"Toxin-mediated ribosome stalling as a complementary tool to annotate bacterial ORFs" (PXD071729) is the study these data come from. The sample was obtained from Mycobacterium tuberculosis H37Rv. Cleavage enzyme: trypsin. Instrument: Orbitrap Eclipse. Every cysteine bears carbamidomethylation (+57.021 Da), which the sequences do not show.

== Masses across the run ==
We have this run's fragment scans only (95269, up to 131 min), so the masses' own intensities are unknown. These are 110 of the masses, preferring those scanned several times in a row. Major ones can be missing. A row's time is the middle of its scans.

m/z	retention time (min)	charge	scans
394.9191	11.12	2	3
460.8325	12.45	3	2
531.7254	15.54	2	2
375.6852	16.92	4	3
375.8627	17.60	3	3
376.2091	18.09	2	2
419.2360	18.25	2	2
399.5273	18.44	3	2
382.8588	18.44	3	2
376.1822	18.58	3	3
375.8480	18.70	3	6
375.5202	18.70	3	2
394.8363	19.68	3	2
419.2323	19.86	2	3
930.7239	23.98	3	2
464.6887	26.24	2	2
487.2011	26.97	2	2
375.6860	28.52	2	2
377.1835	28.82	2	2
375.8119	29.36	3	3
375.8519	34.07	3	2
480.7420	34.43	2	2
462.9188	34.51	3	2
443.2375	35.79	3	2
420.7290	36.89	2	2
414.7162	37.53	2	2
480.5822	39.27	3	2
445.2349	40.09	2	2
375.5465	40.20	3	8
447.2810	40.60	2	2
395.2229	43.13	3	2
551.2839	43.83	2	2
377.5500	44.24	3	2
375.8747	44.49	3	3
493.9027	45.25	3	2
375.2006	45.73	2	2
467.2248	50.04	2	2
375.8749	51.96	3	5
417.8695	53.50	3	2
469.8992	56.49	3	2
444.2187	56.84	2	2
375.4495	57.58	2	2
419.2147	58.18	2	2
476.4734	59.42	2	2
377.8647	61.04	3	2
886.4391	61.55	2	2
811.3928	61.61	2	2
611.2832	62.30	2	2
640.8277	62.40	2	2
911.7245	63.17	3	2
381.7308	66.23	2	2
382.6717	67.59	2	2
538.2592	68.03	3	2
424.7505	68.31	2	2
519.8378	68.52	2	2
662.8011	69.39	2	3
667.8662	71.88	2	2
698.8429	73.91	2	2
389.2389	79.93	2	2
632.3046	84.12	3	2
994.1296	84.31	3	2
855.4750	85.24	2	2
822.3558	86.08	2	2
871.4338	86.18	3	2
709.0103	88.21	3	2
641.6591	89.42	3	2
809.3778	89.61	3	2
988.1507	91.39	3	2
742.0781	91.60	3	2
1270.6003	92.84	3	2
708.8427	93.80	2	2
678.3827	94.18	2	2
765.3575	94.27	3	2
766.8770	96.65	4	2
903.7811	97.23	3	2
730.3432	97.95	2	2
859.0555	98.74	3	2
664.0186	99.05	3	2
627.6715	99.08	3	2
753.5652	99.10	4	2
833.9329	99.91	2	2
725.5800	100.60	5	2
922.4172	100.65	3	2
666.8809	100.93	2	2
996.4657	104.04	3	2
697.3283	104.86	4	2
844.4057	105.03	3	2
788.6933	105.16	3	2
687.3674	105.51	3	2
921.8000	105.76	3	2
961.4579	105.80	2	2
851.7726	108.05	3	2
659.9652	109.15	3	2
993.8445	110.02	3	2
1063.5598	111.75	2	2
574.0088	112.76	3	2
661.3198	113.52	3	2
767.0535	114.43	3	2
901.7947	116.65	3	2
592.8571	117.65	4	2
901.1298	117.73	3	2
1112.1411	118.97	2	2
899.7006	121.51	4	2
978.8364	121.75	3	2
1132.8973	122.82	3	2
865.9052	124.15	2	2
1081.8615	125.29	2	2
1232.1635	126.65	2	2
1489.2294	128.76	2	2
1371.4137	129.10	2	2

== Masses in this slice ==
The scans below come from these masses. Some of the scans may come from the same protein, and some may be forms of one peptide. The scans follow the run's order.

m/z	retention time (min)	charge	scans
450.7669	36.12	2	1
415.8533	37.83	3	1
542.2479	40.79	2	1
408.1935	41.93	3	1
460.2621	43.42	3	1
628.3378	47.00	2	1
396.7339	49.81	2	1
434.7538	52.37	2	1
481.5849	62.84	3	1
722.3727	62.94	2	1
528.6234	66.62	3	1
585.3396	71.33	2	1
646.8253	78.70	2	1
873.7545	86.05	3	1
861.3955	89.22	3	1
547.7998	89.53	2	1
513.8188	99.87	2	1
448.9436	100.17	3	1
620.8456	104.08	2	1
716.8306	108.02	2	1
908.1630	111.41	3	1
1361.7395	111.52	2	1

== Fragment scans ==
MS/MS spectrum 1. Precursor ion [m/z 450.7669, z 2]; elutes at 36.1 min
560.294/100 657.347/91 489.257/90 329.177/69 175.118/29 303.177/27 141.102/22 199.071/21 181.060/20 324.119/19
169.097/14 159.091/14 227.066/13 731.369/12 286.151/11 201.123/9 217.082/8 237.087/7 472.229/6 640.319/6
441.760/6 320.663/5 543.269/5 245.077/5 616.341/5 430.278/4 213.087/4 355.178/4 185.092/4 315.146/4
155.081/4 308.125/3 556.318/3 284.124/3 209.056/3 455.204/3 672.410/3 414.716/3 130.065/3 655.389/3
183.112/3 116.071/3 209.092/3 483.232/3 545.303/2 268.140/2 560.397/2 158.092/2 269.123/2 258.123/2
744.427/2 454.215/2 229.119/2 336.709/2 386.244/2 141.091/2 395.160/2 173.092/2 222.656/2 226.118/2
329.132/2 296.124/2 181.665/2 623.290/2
Ranked matches: not identified

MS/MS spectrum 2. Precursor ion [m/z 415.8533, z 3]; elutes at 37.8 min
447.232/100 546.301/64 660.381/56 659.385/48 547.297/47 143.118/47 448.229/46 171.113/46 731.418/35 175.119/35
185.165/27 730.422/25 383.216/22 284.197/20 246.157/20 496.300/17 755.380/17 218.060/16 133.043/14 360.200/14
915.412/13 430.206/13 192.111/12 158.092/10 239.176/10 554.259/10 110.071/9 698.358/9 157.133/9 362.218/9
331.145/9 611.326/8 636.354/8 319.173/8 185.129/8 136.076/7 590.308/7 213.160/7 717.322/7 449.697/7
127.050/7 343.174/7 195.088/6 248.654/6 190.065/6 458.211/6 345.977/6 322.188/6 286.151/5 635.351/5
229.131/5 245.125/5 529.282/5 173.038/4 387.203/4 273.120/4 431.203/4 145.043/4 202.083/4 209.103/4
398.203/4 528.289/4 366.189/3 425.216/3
Ranked matches:
- CGICGSDLHAR (0.99)
Source protein: Possible dehydrogenase (Rv3726, O69693)
Matched peaks:
175.119 y1
383.216 y3
246.157 y2
496.300 y4
755.380 y7
218.060 b2
133.043 a1
915.412 y8
192.111 y3^2
158.092 y1-17
110.071 immonium H
698.358 y6
331.145 b3
611.326 y5
449.697 y8-17^2
248.654 y4^2
190.065 a2
458.211 y8^2
322.188 int(LHA)
229.131 y2-17
366.189 y3-17
Probable second peptide in the scan: VALVSGGAR (2+, m/z 415.25): b2 171.113, b3 284.197, y4 360.200, y5 447.232, y6 546.301, y7 659.385, y8 730.422

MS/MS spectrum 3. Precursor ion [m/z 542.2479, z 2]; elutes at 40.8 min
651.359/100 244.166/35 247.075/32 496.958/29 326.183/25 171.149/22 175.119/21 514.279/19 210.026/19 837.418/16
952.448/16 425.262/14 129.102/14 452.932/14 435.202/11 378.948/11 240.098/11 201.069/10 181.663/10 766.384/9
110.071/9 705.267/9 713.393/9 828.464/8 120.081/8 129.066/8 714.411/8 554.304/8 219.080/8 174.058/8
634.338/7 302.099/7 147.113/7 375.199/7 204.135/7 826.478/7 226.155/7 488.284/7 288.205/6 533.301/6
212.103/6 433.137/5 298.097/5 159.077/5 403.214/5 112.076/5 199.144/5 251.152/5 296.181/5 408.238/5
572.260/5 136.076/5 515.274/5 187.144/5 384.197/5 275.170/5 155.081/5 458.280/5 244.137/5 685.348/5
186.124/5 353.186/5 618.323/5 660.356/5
Ranked matches:
- MDADPEHLR (0.99)
Source protein: Magnesium transport protein CorA (corA, O50455)
Matched peaks:
651.359 y5
247.075 b2
326.183 y5^2
175.119 y1
837.418 y7
952.448 y8
425.262 y3
766.384 y6
110.071 immonium H
554.304 y4
219.080 a2
302.099 int(DAD)
288.205 y2
433.137 b4
408.238 y3-17

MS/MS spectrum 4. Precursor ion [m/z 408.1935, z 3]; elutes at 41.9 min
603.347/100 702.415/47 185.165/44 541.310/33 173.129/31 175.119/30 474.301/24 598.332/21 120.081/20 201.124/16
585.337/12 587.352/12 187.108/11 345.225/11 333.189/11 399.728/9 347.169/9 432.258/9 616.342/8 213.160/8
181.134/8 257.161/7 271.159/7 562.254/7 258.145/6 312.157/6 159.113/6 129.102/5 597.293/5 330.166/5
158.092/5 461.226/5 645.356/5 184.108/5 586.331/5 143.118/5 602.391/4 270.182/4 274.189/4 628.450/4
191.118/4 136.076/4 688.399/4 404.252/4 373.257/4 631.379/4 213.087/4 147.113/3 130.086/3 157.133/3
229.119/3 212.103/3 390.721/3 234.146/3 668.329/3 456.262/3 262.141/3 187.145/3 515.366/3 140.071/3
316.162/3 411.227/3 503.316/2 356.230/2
Ranked matches:
- VSDLDAMCRR (0.90)
Source protein: Conserved protein (Rv1322A, L7N6B1)
Matched peaks:
175.119 y1
187.108 b2
347.169 y5^2
562.254 y9^2
159.113 a2
158.092 y1-17
461.226 y7^2
Probable second peptide in the scan: IVETVVR (2+, m/z 408.25): b2 213.160, y2 274.189, y3 373.257, y4 474.301, y5 603.347, y6 702.415

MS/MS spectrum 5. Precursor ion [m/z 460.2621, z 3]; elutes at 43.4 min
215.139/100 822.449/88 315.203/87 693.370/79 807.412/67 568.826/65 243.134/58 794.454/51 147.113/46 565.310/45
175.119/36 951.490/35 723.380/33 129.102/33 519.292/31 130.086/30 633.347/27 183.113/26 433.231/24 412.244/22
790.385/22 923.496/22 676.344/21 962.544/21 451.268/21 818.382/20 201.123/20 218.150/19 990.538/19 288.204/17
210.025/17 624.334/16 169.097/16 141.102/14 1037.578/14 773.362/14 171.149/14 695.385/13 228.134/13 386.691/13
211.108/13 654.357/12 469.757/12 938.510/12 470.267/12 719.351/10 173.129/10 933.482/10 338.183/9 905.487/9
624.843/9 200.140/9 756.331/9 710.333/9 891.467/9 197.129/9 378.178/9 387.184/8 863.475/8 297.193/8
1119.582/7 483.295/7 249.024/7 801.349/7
Ranked matches:
- LEVVDRPSPAPAK (0.99)
Source protein: Possible dehydrogenase (Rv3726, O69693)
Matched peaks:
215.139 a2
315.203 y3
568.826 y11^2
243.134 b2
147.113 y1
129.102 y1-18
519.292 y10^2
130.086 y1-17
633.347 y12^2
412.244 y8^2
201.123 y2-17
218.150 y2
1037.578 y10
469.757 y9^2
938.510 y9
200.140 y2-18
297.193 y3-18
483.295 y5
Probable second peptide in the scan: LNQNYLR (2+, m/z 460.75): y1 175.119, b2 228.134, y2 288.204, y3 451.268, y4 565.310, y5 693.370, y6 807.412

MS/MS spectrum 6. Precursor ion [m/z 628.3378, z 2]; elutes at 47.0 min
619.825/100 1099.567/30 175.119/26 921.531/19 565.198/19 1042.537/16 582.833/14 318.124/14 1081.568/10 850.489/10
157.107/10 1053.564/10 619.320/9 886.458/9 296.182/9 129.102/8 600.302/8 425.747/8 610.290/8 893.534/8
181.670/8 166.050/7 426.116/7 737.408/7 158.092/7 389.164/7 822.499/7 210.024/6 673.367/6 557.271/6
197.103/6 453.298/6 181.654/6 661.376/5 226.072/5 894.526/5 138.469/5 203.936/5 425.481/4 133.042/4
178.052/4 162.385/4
Ranked matches:
- RGPGIQQLACR (0.99)
Source protein: Conserved protein (Rv1322A, L7N6B1)
Matched peaks:
619.825 precursor-17^2
1099.567 y10
175.119 y1
921.531 b9
1042.537 y9
318.124 y2-17
1081.568 b10
850.489 b8
157.107 y1-18
1053.564 a10
425.747 b8^2
893.534 a9
737.408 b7
158.092 y1-17
389.164 y3-17
822.499 a8
197.103 b2-17
133.042 immonium C(cam)

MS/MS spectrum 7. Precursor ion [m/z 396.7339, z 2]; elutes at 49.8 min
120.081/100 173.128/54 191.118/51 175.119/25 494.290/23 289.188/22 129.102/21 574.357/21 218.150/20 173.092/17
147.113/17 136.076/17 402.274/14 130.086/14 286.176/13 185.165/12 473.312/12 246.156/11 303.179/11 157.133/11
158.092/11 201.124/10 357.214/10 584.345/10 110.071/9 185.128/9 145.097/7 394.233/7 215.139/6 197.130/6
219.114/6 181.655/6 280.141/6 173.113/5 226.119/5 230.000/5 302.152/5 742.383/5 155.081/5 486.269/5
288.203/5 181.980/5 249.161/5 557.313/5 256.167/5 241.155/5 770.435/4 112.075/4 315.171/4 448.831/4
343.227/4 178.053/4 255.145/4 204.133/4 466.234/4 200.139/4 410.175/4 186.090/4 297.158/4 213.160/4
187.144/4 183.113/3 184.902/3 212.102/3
Ranked matches:
- AFTALAAK (0.99)
Source protein: Nucleotidyl transferase of uncharacterized function (DUF2204) (ERS007679_00229, A0A655HPJ5)
Matched peaks:
120.081 immonium F
191.118 a2
289.188 y3
129.102 y1-18
574.357 y6
218.150 y2
173.092 int(TA)
147.113 y1
402.274 y4
130.086 y1-17
286.176 int(TAL)
473.312 y5
157.133 int(AL-28)
201.124 y2-17
357.214 int(TALA)
185.128 int(AL)
145.097 int(TA-28)
219.114 b2
302.152 b3-18
155.081 int(TA-18)
486.269 b5-18
557.313 b6-18
256.167 int(ALA)
200.139 y2-18

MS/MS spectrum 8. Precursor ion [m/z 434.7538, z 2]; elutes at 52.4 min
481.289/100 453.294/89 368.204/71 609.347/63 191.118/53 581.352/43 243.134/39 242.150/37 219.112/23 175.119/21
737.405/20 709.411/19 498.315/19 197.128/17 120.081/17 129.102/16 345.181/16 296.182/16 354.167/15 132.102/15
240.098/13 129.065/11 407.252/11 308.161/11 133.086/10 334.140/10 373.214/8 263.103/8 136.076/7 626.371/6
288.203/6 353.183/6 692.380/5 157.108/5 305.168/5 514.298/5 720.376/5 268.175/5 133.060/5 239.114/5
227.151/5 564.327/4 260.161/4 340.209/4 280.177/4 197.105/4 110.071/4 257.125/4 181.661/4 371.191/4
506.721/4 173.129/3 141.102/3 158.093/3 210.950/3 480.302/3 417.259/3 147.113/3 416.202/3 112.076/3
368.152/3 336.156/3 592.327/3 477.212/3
Ranked matches:
- RGPGIQQL (0.95)
Source protein: Conserved protein (Rv1322A, L7N6B1)
Matched peaks:
481.289 b5
453.294 a5
368.204 b4
609.347 b6
581.352 a6
243.134 y2-17
242.150 y2-18
737.405 b7
709.411 a7
132.102 y1
720.376 b7-17
260.161 y2
340.209 a4
197.105 b2-17
371.191 y3-17

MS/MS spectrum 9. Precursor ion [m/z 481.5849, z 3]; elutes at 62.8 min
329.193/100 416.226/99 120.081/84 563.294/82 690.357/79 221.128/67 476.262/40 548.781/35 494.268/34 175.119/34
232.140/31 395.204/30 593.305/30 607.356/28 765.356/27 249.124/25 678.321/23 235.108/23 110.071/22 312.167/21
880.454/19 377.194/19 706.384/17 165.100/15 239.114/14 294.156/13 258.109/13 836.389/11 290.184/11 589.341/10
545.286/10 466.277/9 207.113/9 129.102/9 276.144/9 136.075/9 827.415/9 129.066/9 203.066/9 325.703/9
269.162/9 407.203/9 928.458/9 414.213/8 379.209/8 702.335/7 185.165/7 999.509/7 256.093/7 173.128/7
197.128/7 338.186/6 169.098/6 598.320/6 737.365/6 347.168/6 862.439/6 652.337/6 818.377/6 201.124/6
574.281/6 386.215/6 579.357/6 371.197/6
Ranked matches:
- GVHTVIASDFSPGR (0.99)
Source protein: Possible dehydrogenase (Rv3726, O69693)
Matched peaks:
329.193 y3
416.226 y4
120.081 immonium F
563.294 y5
476.262 b5-18
494.268 b5
175.119 y1
232.140 y2
395.204 b4
607.356 b6
765.356 y7
678.321 y6
235.108 int(FS)
110.071 immonium H
312.167 y3-17
880.454 b9
377.194 b4-18
165.100 y3^2
239.114 int(HT)
294.156 b3
836.389 y8
589.341 b6-18
545.286 y5-18
466.277 a5
207.113 int(FS-28)
129.102 a2
276.144 b3-18
203.066 int(SD)
173.128 int(TV-28)
862.439 b9-18
818.377 y8-18
201.124 int(TV)
579.357 a6
Probable second peptide in the scan: TFVPATHPAFAER (3+, m/z 481.92): b2 249.124, y5 593.305, y6 690.357, y7 827.415, y8 928.458

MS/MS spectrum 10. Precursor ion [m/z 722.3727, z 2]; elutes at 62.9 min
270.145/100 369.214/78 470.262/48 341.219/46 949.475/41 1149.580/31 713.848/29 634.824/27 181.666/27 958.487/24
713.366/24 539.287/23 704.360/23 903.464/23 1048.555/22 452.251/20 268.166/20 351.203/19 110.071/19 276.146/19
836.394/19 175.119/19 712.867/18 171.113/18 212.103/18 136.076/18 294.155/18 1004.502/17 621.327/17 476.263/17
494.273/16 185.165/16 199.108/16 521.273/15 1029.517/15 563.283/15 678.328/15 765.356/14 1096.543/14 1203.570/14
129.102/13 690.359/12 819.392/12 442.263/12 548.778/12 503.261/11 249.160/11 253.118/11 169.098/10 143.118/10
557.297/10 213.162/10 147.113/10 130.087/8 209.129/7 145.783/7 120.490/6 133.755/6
Ranked matches:
- GVHTVIASDFSPGR via the M+1 peak (0.99)
Source protein: Possible dehydrogenase (Rv3726, O69693)
Matched peaks:
949.475 y9
1149.580 y11
634.824 b13^2
713.366 precursor-17^2
1048.555 y10
110.071 immonium H
276.146 b3-18
836.394 y8
175.119 y1
712.867 precursor-18^2
294.155 b3
476.263 b5-18
494.273 b5
563.283 y5
678.328 y6
765.356 y7
1096.543 b11-18
129.102 a2
548.778 b11-18^2

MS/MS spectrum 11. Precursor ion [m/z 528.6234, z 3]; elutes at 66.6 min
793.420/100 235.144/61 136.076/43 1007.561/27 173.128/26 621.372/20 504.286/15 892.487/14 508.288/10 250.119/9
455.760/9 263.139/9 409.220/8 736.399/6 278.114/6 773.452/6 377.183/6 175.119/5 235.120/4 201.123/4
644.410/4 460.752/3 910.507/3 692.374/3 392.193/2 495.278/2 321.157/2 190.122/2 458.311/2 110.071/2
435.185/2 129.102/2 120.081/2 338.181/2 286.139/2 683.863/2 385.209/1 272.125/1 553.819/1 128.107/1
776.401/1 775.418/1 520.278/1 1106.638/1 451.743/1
Ranked matches:
- TVNYVPHESVVLAR (0.99)
Source protein: Magnesium transport protein CorA (corA, O50455)
Matched peaks:
136.076 immonium Y
1007.561 y9
173.128 a2
504.286 y9^2
455.760 y8^2
773.452 y7
377.183 int(VNY)
175.119 y1
201.123 b2
644.410 y6
910.507 y8
692.374 y12^2
495.278 y9-18^2
458.311 y4
110.071 immonium H
683.863 y12-17^2
553.819 y10^2
1106.638 y10
Probable second peptide in the scan: YVGDLVAYR (2+, m/z 528.28): b2 263.139, y2 338.181, y3 409.220, b4 435.185, y4 508.288, y5 621.372, y6 736.399, y7 793.420, y8 892.487

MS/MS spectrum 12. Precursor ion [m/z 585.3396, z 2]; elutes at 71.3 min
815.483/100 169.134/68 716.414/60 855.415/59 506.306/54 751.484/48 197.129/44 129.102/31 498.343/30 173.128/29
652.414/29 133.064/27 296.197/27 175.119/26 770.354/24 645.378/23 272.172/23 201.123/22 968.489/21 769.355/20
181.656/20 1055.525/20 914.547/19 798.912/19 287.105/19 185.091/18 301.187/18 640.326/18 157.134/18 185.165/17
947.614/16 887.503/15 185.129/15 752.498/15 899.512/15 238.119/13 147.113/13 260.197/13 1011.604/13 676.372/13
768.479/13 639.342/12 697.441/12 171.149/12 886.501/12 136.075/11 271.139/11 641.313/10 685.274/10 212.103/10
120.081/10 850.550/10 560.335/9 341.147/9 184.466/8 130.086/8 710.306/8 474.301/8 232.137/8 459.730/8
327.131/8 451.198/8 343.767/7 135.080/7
Ranked matches:
- GTPVVAM[Oxidation]PLLR (0.99)
Source protein: Possible dehydrogenase (Rv3726, O69693)
Matched peaks:
815.483 y7
716.414 y6
506.306 y9^2
751.484 y7-64
498.343 y4
652.414 y6-64
296.197 int(PVV)
175.119 y1
645.378 y5
914.547 y8
238.119 b3-18
1011.604 y9
850.550 y8-64

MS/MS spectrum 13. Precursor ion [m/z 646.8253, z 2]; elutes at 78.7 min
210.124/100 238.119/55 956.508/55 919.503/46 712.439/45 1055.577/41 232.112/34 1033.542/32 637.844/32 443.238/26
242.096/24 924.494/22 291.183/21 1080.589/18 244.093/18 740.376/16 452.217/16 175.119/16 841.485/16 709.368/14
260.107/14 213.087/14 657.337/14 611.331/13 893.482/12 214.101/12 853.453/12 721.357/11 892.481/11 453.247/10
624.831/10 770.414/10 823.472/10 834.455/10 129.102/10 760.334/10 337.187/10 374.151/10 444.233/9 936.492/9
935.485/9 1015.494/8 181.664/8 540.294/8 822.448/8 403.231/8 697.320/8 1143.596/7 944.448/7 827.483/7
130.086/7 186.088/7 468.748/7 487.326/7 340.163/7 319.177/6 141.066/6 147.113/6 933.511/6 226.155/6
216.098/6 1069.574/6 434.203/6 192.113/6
Ranked matches:
- CVNPLSTAFQR (0.99)
Source protein: Magnesium transport protein CorA (corA, O50455)
Matched peaks:
919.503 y8
232.112 a2
1033.542 y9
242.096 b2-18
175.119 y1
709.368 y6
260.107 b2
374.151 b3
822.448 y7

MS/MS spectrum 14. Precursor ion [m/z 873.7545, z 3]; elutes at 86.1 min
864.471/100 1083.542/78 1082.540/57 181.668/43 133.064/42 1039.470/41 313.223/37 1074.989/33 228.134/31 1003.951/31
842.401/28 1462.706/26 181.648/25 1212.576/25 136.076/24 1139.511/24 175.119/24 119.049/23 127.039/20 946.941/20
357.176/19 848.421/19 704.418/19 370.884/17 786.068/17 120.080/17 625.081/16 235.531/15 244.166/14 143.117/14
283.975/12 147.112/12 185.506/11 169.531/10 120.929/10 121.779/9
Ranked matches: none found

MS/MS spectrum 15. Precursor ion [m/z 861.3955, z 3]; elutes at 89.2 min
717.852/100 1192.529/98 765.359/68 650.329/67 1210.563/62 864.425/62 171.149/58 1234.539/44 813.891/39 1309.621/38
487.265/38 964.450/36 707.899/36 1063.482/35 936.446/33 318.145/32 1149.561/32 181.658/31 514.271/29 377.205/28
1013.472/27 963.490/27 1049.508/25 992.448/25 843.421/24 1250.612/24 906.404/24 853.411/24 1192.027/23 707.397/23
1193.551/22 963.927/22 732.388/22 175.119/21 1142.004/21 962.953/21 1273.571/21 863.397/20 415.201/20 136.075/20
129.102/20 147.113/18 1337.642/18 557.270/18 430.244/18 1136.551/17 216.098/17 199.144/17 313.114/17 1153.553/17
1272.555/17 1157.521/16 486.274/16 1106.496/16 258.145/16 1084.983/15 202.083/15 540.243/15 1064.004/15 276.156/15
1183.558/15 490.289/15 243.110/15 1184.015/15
Ranked matches:
- SNQQVVFGHEFCGEVVDYGPGTR (0.99)
Source protein: Possible dehydrogenase (Rv3726, O69693)
Matched peaks:
765.359 y7
650.329 y6
864.425 y8
487.265 y5
318.145 int(YGP)
1149.561 y11
1013.472 y18^2
963.490 y9
963.927 y17^2
175.119 y1
136.075 immonium Y
557.270 b5
430.244 y4
313.114 b3-17
202.083 b2
540.243 b5-17

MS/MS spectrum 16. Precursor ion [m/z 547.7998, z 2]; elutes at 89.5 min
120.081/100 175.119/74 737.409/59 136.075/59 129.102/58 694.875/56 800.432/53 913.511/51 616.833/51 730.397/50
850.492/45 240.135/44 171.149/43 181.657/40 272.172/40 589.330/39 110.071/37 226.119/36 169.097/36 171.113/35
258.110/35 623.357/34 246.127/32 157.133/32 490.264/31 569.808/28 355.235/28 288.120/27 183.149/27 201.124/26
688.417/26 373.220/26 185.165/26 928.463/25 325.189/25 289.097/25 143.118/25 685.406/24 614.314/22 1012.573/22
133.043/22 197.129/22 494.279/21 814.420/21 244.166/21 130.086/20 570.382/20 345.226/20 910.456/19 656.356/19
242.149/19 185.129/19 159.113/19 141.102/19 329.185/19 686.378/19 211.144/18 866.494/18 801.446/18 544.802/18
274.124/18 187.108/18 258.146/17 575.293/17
Ranked matches:
- TGEIMIFVGK (0.60)
Source protein: Magnesium transport protein CorA (corA, O50455), if the peptide is right
Matched peaks:
120.081 immonium F
129.102 y1-18
288.120 b3
130.086 y1-17
187.108 y2-17
Probable second peptide in the scan: VSAVAADIAGVGSTHINHLTPR (4+, m/z 547.30): y1 175.119, b3 258.146, y2 272.172, y3 373.220, b7 614.314, y6 737.409, y7 850.492

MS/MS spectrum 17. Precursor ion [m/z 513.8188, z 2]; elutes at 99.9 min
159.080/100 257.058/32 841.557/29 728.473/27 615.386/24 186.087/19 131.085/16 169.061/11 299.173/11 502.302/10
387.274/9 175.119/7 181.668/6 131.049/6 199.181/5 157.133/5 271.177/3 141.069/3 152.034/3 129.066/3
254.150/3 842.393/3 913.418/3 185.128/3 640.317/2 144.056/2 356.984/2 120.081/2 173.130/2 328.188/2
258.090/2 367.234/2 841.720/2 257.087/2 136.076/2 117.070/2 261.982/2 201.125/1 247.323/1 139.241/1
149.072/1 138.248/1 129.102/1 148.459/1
Ranked matches:
- GQLLLDVLR (0.99)
Source protein: Possible dehydrogenase (Rv3726, O69693)
Matched peaks:
841.557 y7
728.473 y6
615.386 y5
186.087 b2
169.061 b2-17
299.173 b3
502.302 y4
387.274 y3
175.119 y1
271.177 a3
328.188 int(LDV)

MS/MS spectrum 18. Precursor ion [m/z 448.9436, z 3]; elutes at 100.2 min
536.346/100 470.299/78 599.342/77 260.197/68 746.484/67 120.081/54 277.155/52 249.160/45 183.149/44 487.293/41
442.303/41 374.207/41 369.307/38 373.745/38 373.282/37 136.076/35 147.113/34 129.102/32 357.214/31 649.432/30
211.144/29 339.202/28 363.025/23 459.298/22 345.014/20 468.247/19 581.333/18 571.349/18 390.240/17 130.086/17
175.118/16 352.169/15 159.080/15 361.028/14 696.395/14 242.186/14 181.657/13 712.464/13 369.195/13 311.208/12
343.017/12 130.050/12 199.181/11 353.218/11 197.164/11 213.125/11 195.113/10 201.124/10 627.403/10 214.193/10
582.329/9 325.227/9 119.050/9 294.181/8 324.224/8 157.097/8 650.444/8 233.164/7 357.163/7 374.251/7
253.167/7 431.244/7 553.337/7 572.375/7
Ranked matches:
- KLDIEPIYLLK (0.99)
Source protein: Magnesium transport protein CorA (corA, O50455)
Matched peaks:
536.346 y4
470.299 b4
599.342 b5
260.197 y2
746.484 y6
277.155 int(IY)
249.160 int(IY-28)
183.149 int(PI-28)
487.293 int(PIYL)
442.303 a4
374.207 int(PIY)
373.745 y6^2
373.282 y3
136.076 immonium Y
147.113 y1
129.102 y1-18
357.214 b3
649.432 y5
211.144 int(PI)
339.202 b3-18
581.333 b5-18
571.349 a5
390.240 int(IYL)
130.086 y1-17
696.395 b6
242.186 b2
214.193 a2

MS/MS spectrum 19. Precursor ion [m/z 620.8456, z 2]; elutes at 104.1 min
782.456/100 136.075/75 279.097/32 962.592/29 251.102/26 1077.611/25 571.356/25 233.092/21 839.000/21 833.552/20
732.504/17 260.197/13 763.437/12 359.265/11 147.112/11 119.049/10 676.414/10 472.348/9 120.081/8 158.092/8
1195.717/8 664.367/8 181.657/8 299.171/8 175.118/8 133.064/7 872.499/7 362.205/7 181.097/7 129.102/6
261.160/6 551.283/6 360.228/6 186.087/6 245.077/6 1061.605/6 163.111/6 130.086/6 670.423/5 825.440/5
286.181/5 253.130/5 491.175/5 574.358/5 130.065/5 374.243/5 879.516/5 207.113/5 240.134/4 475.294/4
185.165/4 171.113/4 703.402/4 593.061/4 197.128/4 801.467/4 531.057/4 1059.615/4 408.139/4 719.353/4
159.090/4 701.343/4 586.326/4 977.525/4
Ranked matches:
- YDETLFLVLK (0.99)
Source protein: Magnesium transport protein CorA (corA, O50455)
Matched peaks:
136.075 immonium Y
279.097 b2
962.592 y8
251.102 a2
1077.611 y9
833.552 y7
732.504 y6
260.197 y2
359.265 y3
147.112 y1
472.348 y4
120.081 immonium F
362.205 int(TLF)
129.102 y1-18
261.160 int(LF)
360.228 int(FLV)
245.077 int(DE)
130.086 y1-17
491.175 b4-18
374.243 int(LFL)
475.294 int(TLFL)
1059.615 y9-18
408.139 b3
Probable second peptide in the scan: AELATVAGATDVVLAEGFK (3+, m/z 621.33): y5 551.283, y6 664.367, y7 763.437, y9 977.525

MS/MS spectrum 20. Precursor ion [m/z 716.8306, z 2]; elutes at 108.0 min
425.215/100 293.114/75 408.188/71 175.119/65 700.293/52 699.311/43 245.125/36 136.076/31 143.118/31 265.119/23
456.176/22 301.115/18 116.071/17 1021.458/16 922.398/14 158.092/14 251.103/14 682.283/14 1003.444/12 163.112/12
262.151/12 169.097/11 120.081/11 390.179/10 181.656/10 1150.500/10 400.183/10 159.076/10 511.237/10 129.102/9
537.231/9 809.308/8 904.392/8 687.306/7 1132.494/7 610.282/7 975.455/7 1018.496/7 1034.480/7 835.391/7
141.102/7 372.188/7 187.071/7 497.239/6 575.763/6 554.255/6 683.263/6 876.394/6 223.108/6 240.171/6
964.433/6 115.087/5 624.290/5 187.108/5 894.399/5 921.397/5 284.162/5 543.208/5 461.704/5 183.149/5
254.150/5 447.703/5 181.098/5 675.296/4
Ranked matches:
- DAGGVLIELVEPAP, carrying an iron(III) ion in place of three protons (+52.911 Da) at an undetermined site (0.40)
Source protein: Conserved protein (Rv1322A, L7N6B1), if the peptide is right
Matched peaks:
301.115 b4
116.071 y1
169.097 y2-18
400.183 b5
159.076 a2
372.188 a5
187.071 b2
187.108 y2
921.397 b9
284.162 y3

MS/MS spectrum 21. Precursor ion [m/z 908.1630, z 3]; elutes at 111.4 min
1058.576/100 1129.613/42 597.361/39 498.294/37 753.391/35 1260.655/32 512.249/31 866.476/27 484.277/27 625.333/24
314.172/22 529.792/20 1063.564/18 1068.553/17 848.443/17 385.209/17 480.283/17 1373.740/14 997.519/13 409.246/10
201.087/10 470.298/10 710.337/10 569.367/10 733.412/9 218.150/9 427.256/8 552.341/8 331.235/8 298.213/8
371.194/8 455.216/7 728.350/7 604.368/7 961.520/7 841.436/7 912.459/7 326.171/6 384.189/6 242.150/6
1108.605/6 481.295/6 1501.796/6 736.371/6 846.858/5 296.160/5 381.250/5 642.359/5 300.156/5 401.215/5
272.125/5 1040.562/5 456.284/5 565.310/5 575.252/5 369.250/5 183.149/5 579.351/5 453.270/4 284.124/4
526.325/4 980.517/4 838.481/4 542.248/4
Ranked matches:
- EALLAVPGSAAQIQLMAPLDESSVIAK (0.99)
Source protein: Conserved protein (Rv1322A, L7N6B1)
Matched peaks:
1058.576 y10
1129.613 y11
597.361 b6
498.294 b5
1260.655 y12
512.249 int(PGSAAQ)
314.172 b3
529.792 y10^2
1063.564 y21^2
848.443 y8
480.283 b5-18
1373.740 y13
409.246 b4-18
201.087 b2
470.298 a5
569.367 a6
733.412 y7
218.150 y2
427.256 b4
331.235 y3
298.213 int(ALL)
455.216 int(PLDE)
604.368 y6
961.520 y9
326.171 int(PLD)
384.189 int(PGSAA)
242.150 int(QI)
1108.605 b12
1501.796 y14
296.160 b3-18
381.250 int(LAVP)
1040.562 y10-18
565.310 y11^2
369.250 int(ALLA)
579.351 b6-18
542.248 int(PLDES)

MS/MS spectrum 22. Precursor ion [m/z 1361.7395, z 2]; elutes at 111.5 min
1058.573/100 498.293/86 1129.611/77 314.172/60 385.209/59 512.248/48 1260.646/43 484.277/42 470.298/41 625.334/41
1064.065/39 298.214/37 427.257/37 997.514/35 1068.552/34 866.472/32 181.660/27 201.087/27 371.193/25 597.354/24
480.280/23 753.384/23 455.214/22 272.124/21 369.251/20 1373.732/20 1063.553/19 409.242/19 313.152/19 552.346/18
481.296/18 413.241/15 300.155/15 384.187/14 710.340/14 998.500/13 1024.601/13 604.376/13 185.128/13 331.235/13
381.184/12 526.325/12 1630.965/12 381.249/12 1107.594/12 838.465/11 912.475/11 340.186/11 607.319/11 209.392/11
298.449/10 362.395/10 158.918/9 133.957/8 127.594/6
Same neutral mass as scan 21, at another charge and at about the same time. The peaks in common include that scan's b6, y3, y6, y10, y11, y12, y13 and y21^2.
Ranked matches:
- EALLAVPGSAAQIQLMAPLDESSVIAK (0.90)
Source protein: Conserved protein (Rv1322A, L7N6B1)
Matched peaks:
1058.573 y10
498.293 b5
1129.611 y11
314.172 b3
512.248 int(PGSAAQ)
1260.646 y12
470.298 a5
298.214 int(ALL)
427.257 b4
201.087 b2
597.354 b6
480.280 b5-18
455.214 int(PLDE)
369.251 int(ALLA)
1373.732 y13
1063.553 y21^2
409.242 b4-18
313.152 int(PGSA)
384.187 int(PGSAA)
604.376 y6
185.128 int(AL)
331.235 y3
381.249 int(LAVP)
838.465 b9

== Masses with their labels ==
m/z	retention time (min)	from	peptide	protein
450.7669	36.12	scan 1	no label	-
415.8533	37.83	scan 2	CGICGSDLHAR	Possible dehydrogenase (O69693)
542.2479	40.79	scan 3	MDADPEHLR	corA
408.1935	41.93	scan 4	VSDLDAMCRR	Conserved protein (L7N6B1)
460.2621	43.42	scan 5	LEVVDRPSPAPAK	Possible dehydrogenase (O69693)
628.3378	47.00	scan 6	RGPGIQQLACR	Conserved protein (L7N6B1)
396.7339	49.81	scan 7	AFTALAAK	Nucleotidyl transferase of uncharacterized function (DUF2204) (A0A655HPJ5)
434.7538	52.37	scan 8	RGPGIQQL	Conserved protein (L7N6B1)
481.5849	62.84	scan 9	GVHTVIASDFSPGR	Possible dehydrogenase (O69693)
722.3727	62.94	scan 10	GVHTVIASDFSPGR via the M+1 peak	Possible dehydrogenase (O69693)
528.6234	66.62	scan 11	TVNYVPHESVVLAR	corA
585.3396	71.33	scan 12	GTPVVAM[Oxidation]PLLR	Possible dehydrogenase (O69693)
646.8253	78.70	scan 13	CVNPLSTAFQR	corA
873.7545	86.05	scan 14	no label	-
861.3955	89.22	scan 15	SNQQVVFGHEFCGEVVDYGPGTR	Possible dehydrogenase (O69693)
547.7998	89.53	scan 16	TGEIMIFVGK (uncertain)	corA, if the peptide is right
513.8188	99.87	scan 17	GQLLLDVLR	Possible dehydrogenase (O69693)
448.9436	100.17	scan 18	KLDIEPIYLLK	corA
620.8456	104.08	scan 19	YDETLFLVLK	corA
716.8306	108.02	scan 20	DAGGVLIELVEPAP with an iron(III) ion in place of three protons (+52.911 Da) (unlocalised) (only a guess)	Conserved protein (L7N6B1), if the peptide is right
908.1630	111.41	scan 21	EALLAVPGSAAQIQLMAPLDESSVIAK	Conserved protein (L7N6B1)
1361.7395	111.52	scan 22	EALLAVPGSAAQIQLMAPLDESSVIAK	Conserved protein (L7N6B1)

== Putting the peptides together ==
- Scans 2, 5, 9, 10, 12, 15 and 17: 6 peptides of Possible dehydrogenase (Rv3726, O69693). These scans cover residues 11-43, 64-86, 92-102 and 188-201 of its 397 residues.
- Scans 3, 11, 13, 18 and 19: 5 peptides of Magnesium transport protein CorA (corA, O50455). These scans cover residues 112-135, 170-178, 220-230 and 239-249 of its 366 residues. Scan 16 may belong here too.
- Scans 4, 6, 8, 21 and 22: 4 peptides of Conserved protein (Rv1322A, L7N6B1). These scans cover residues 59-85 and 90-110 of its 152 residues. Scan 20 may belong here too.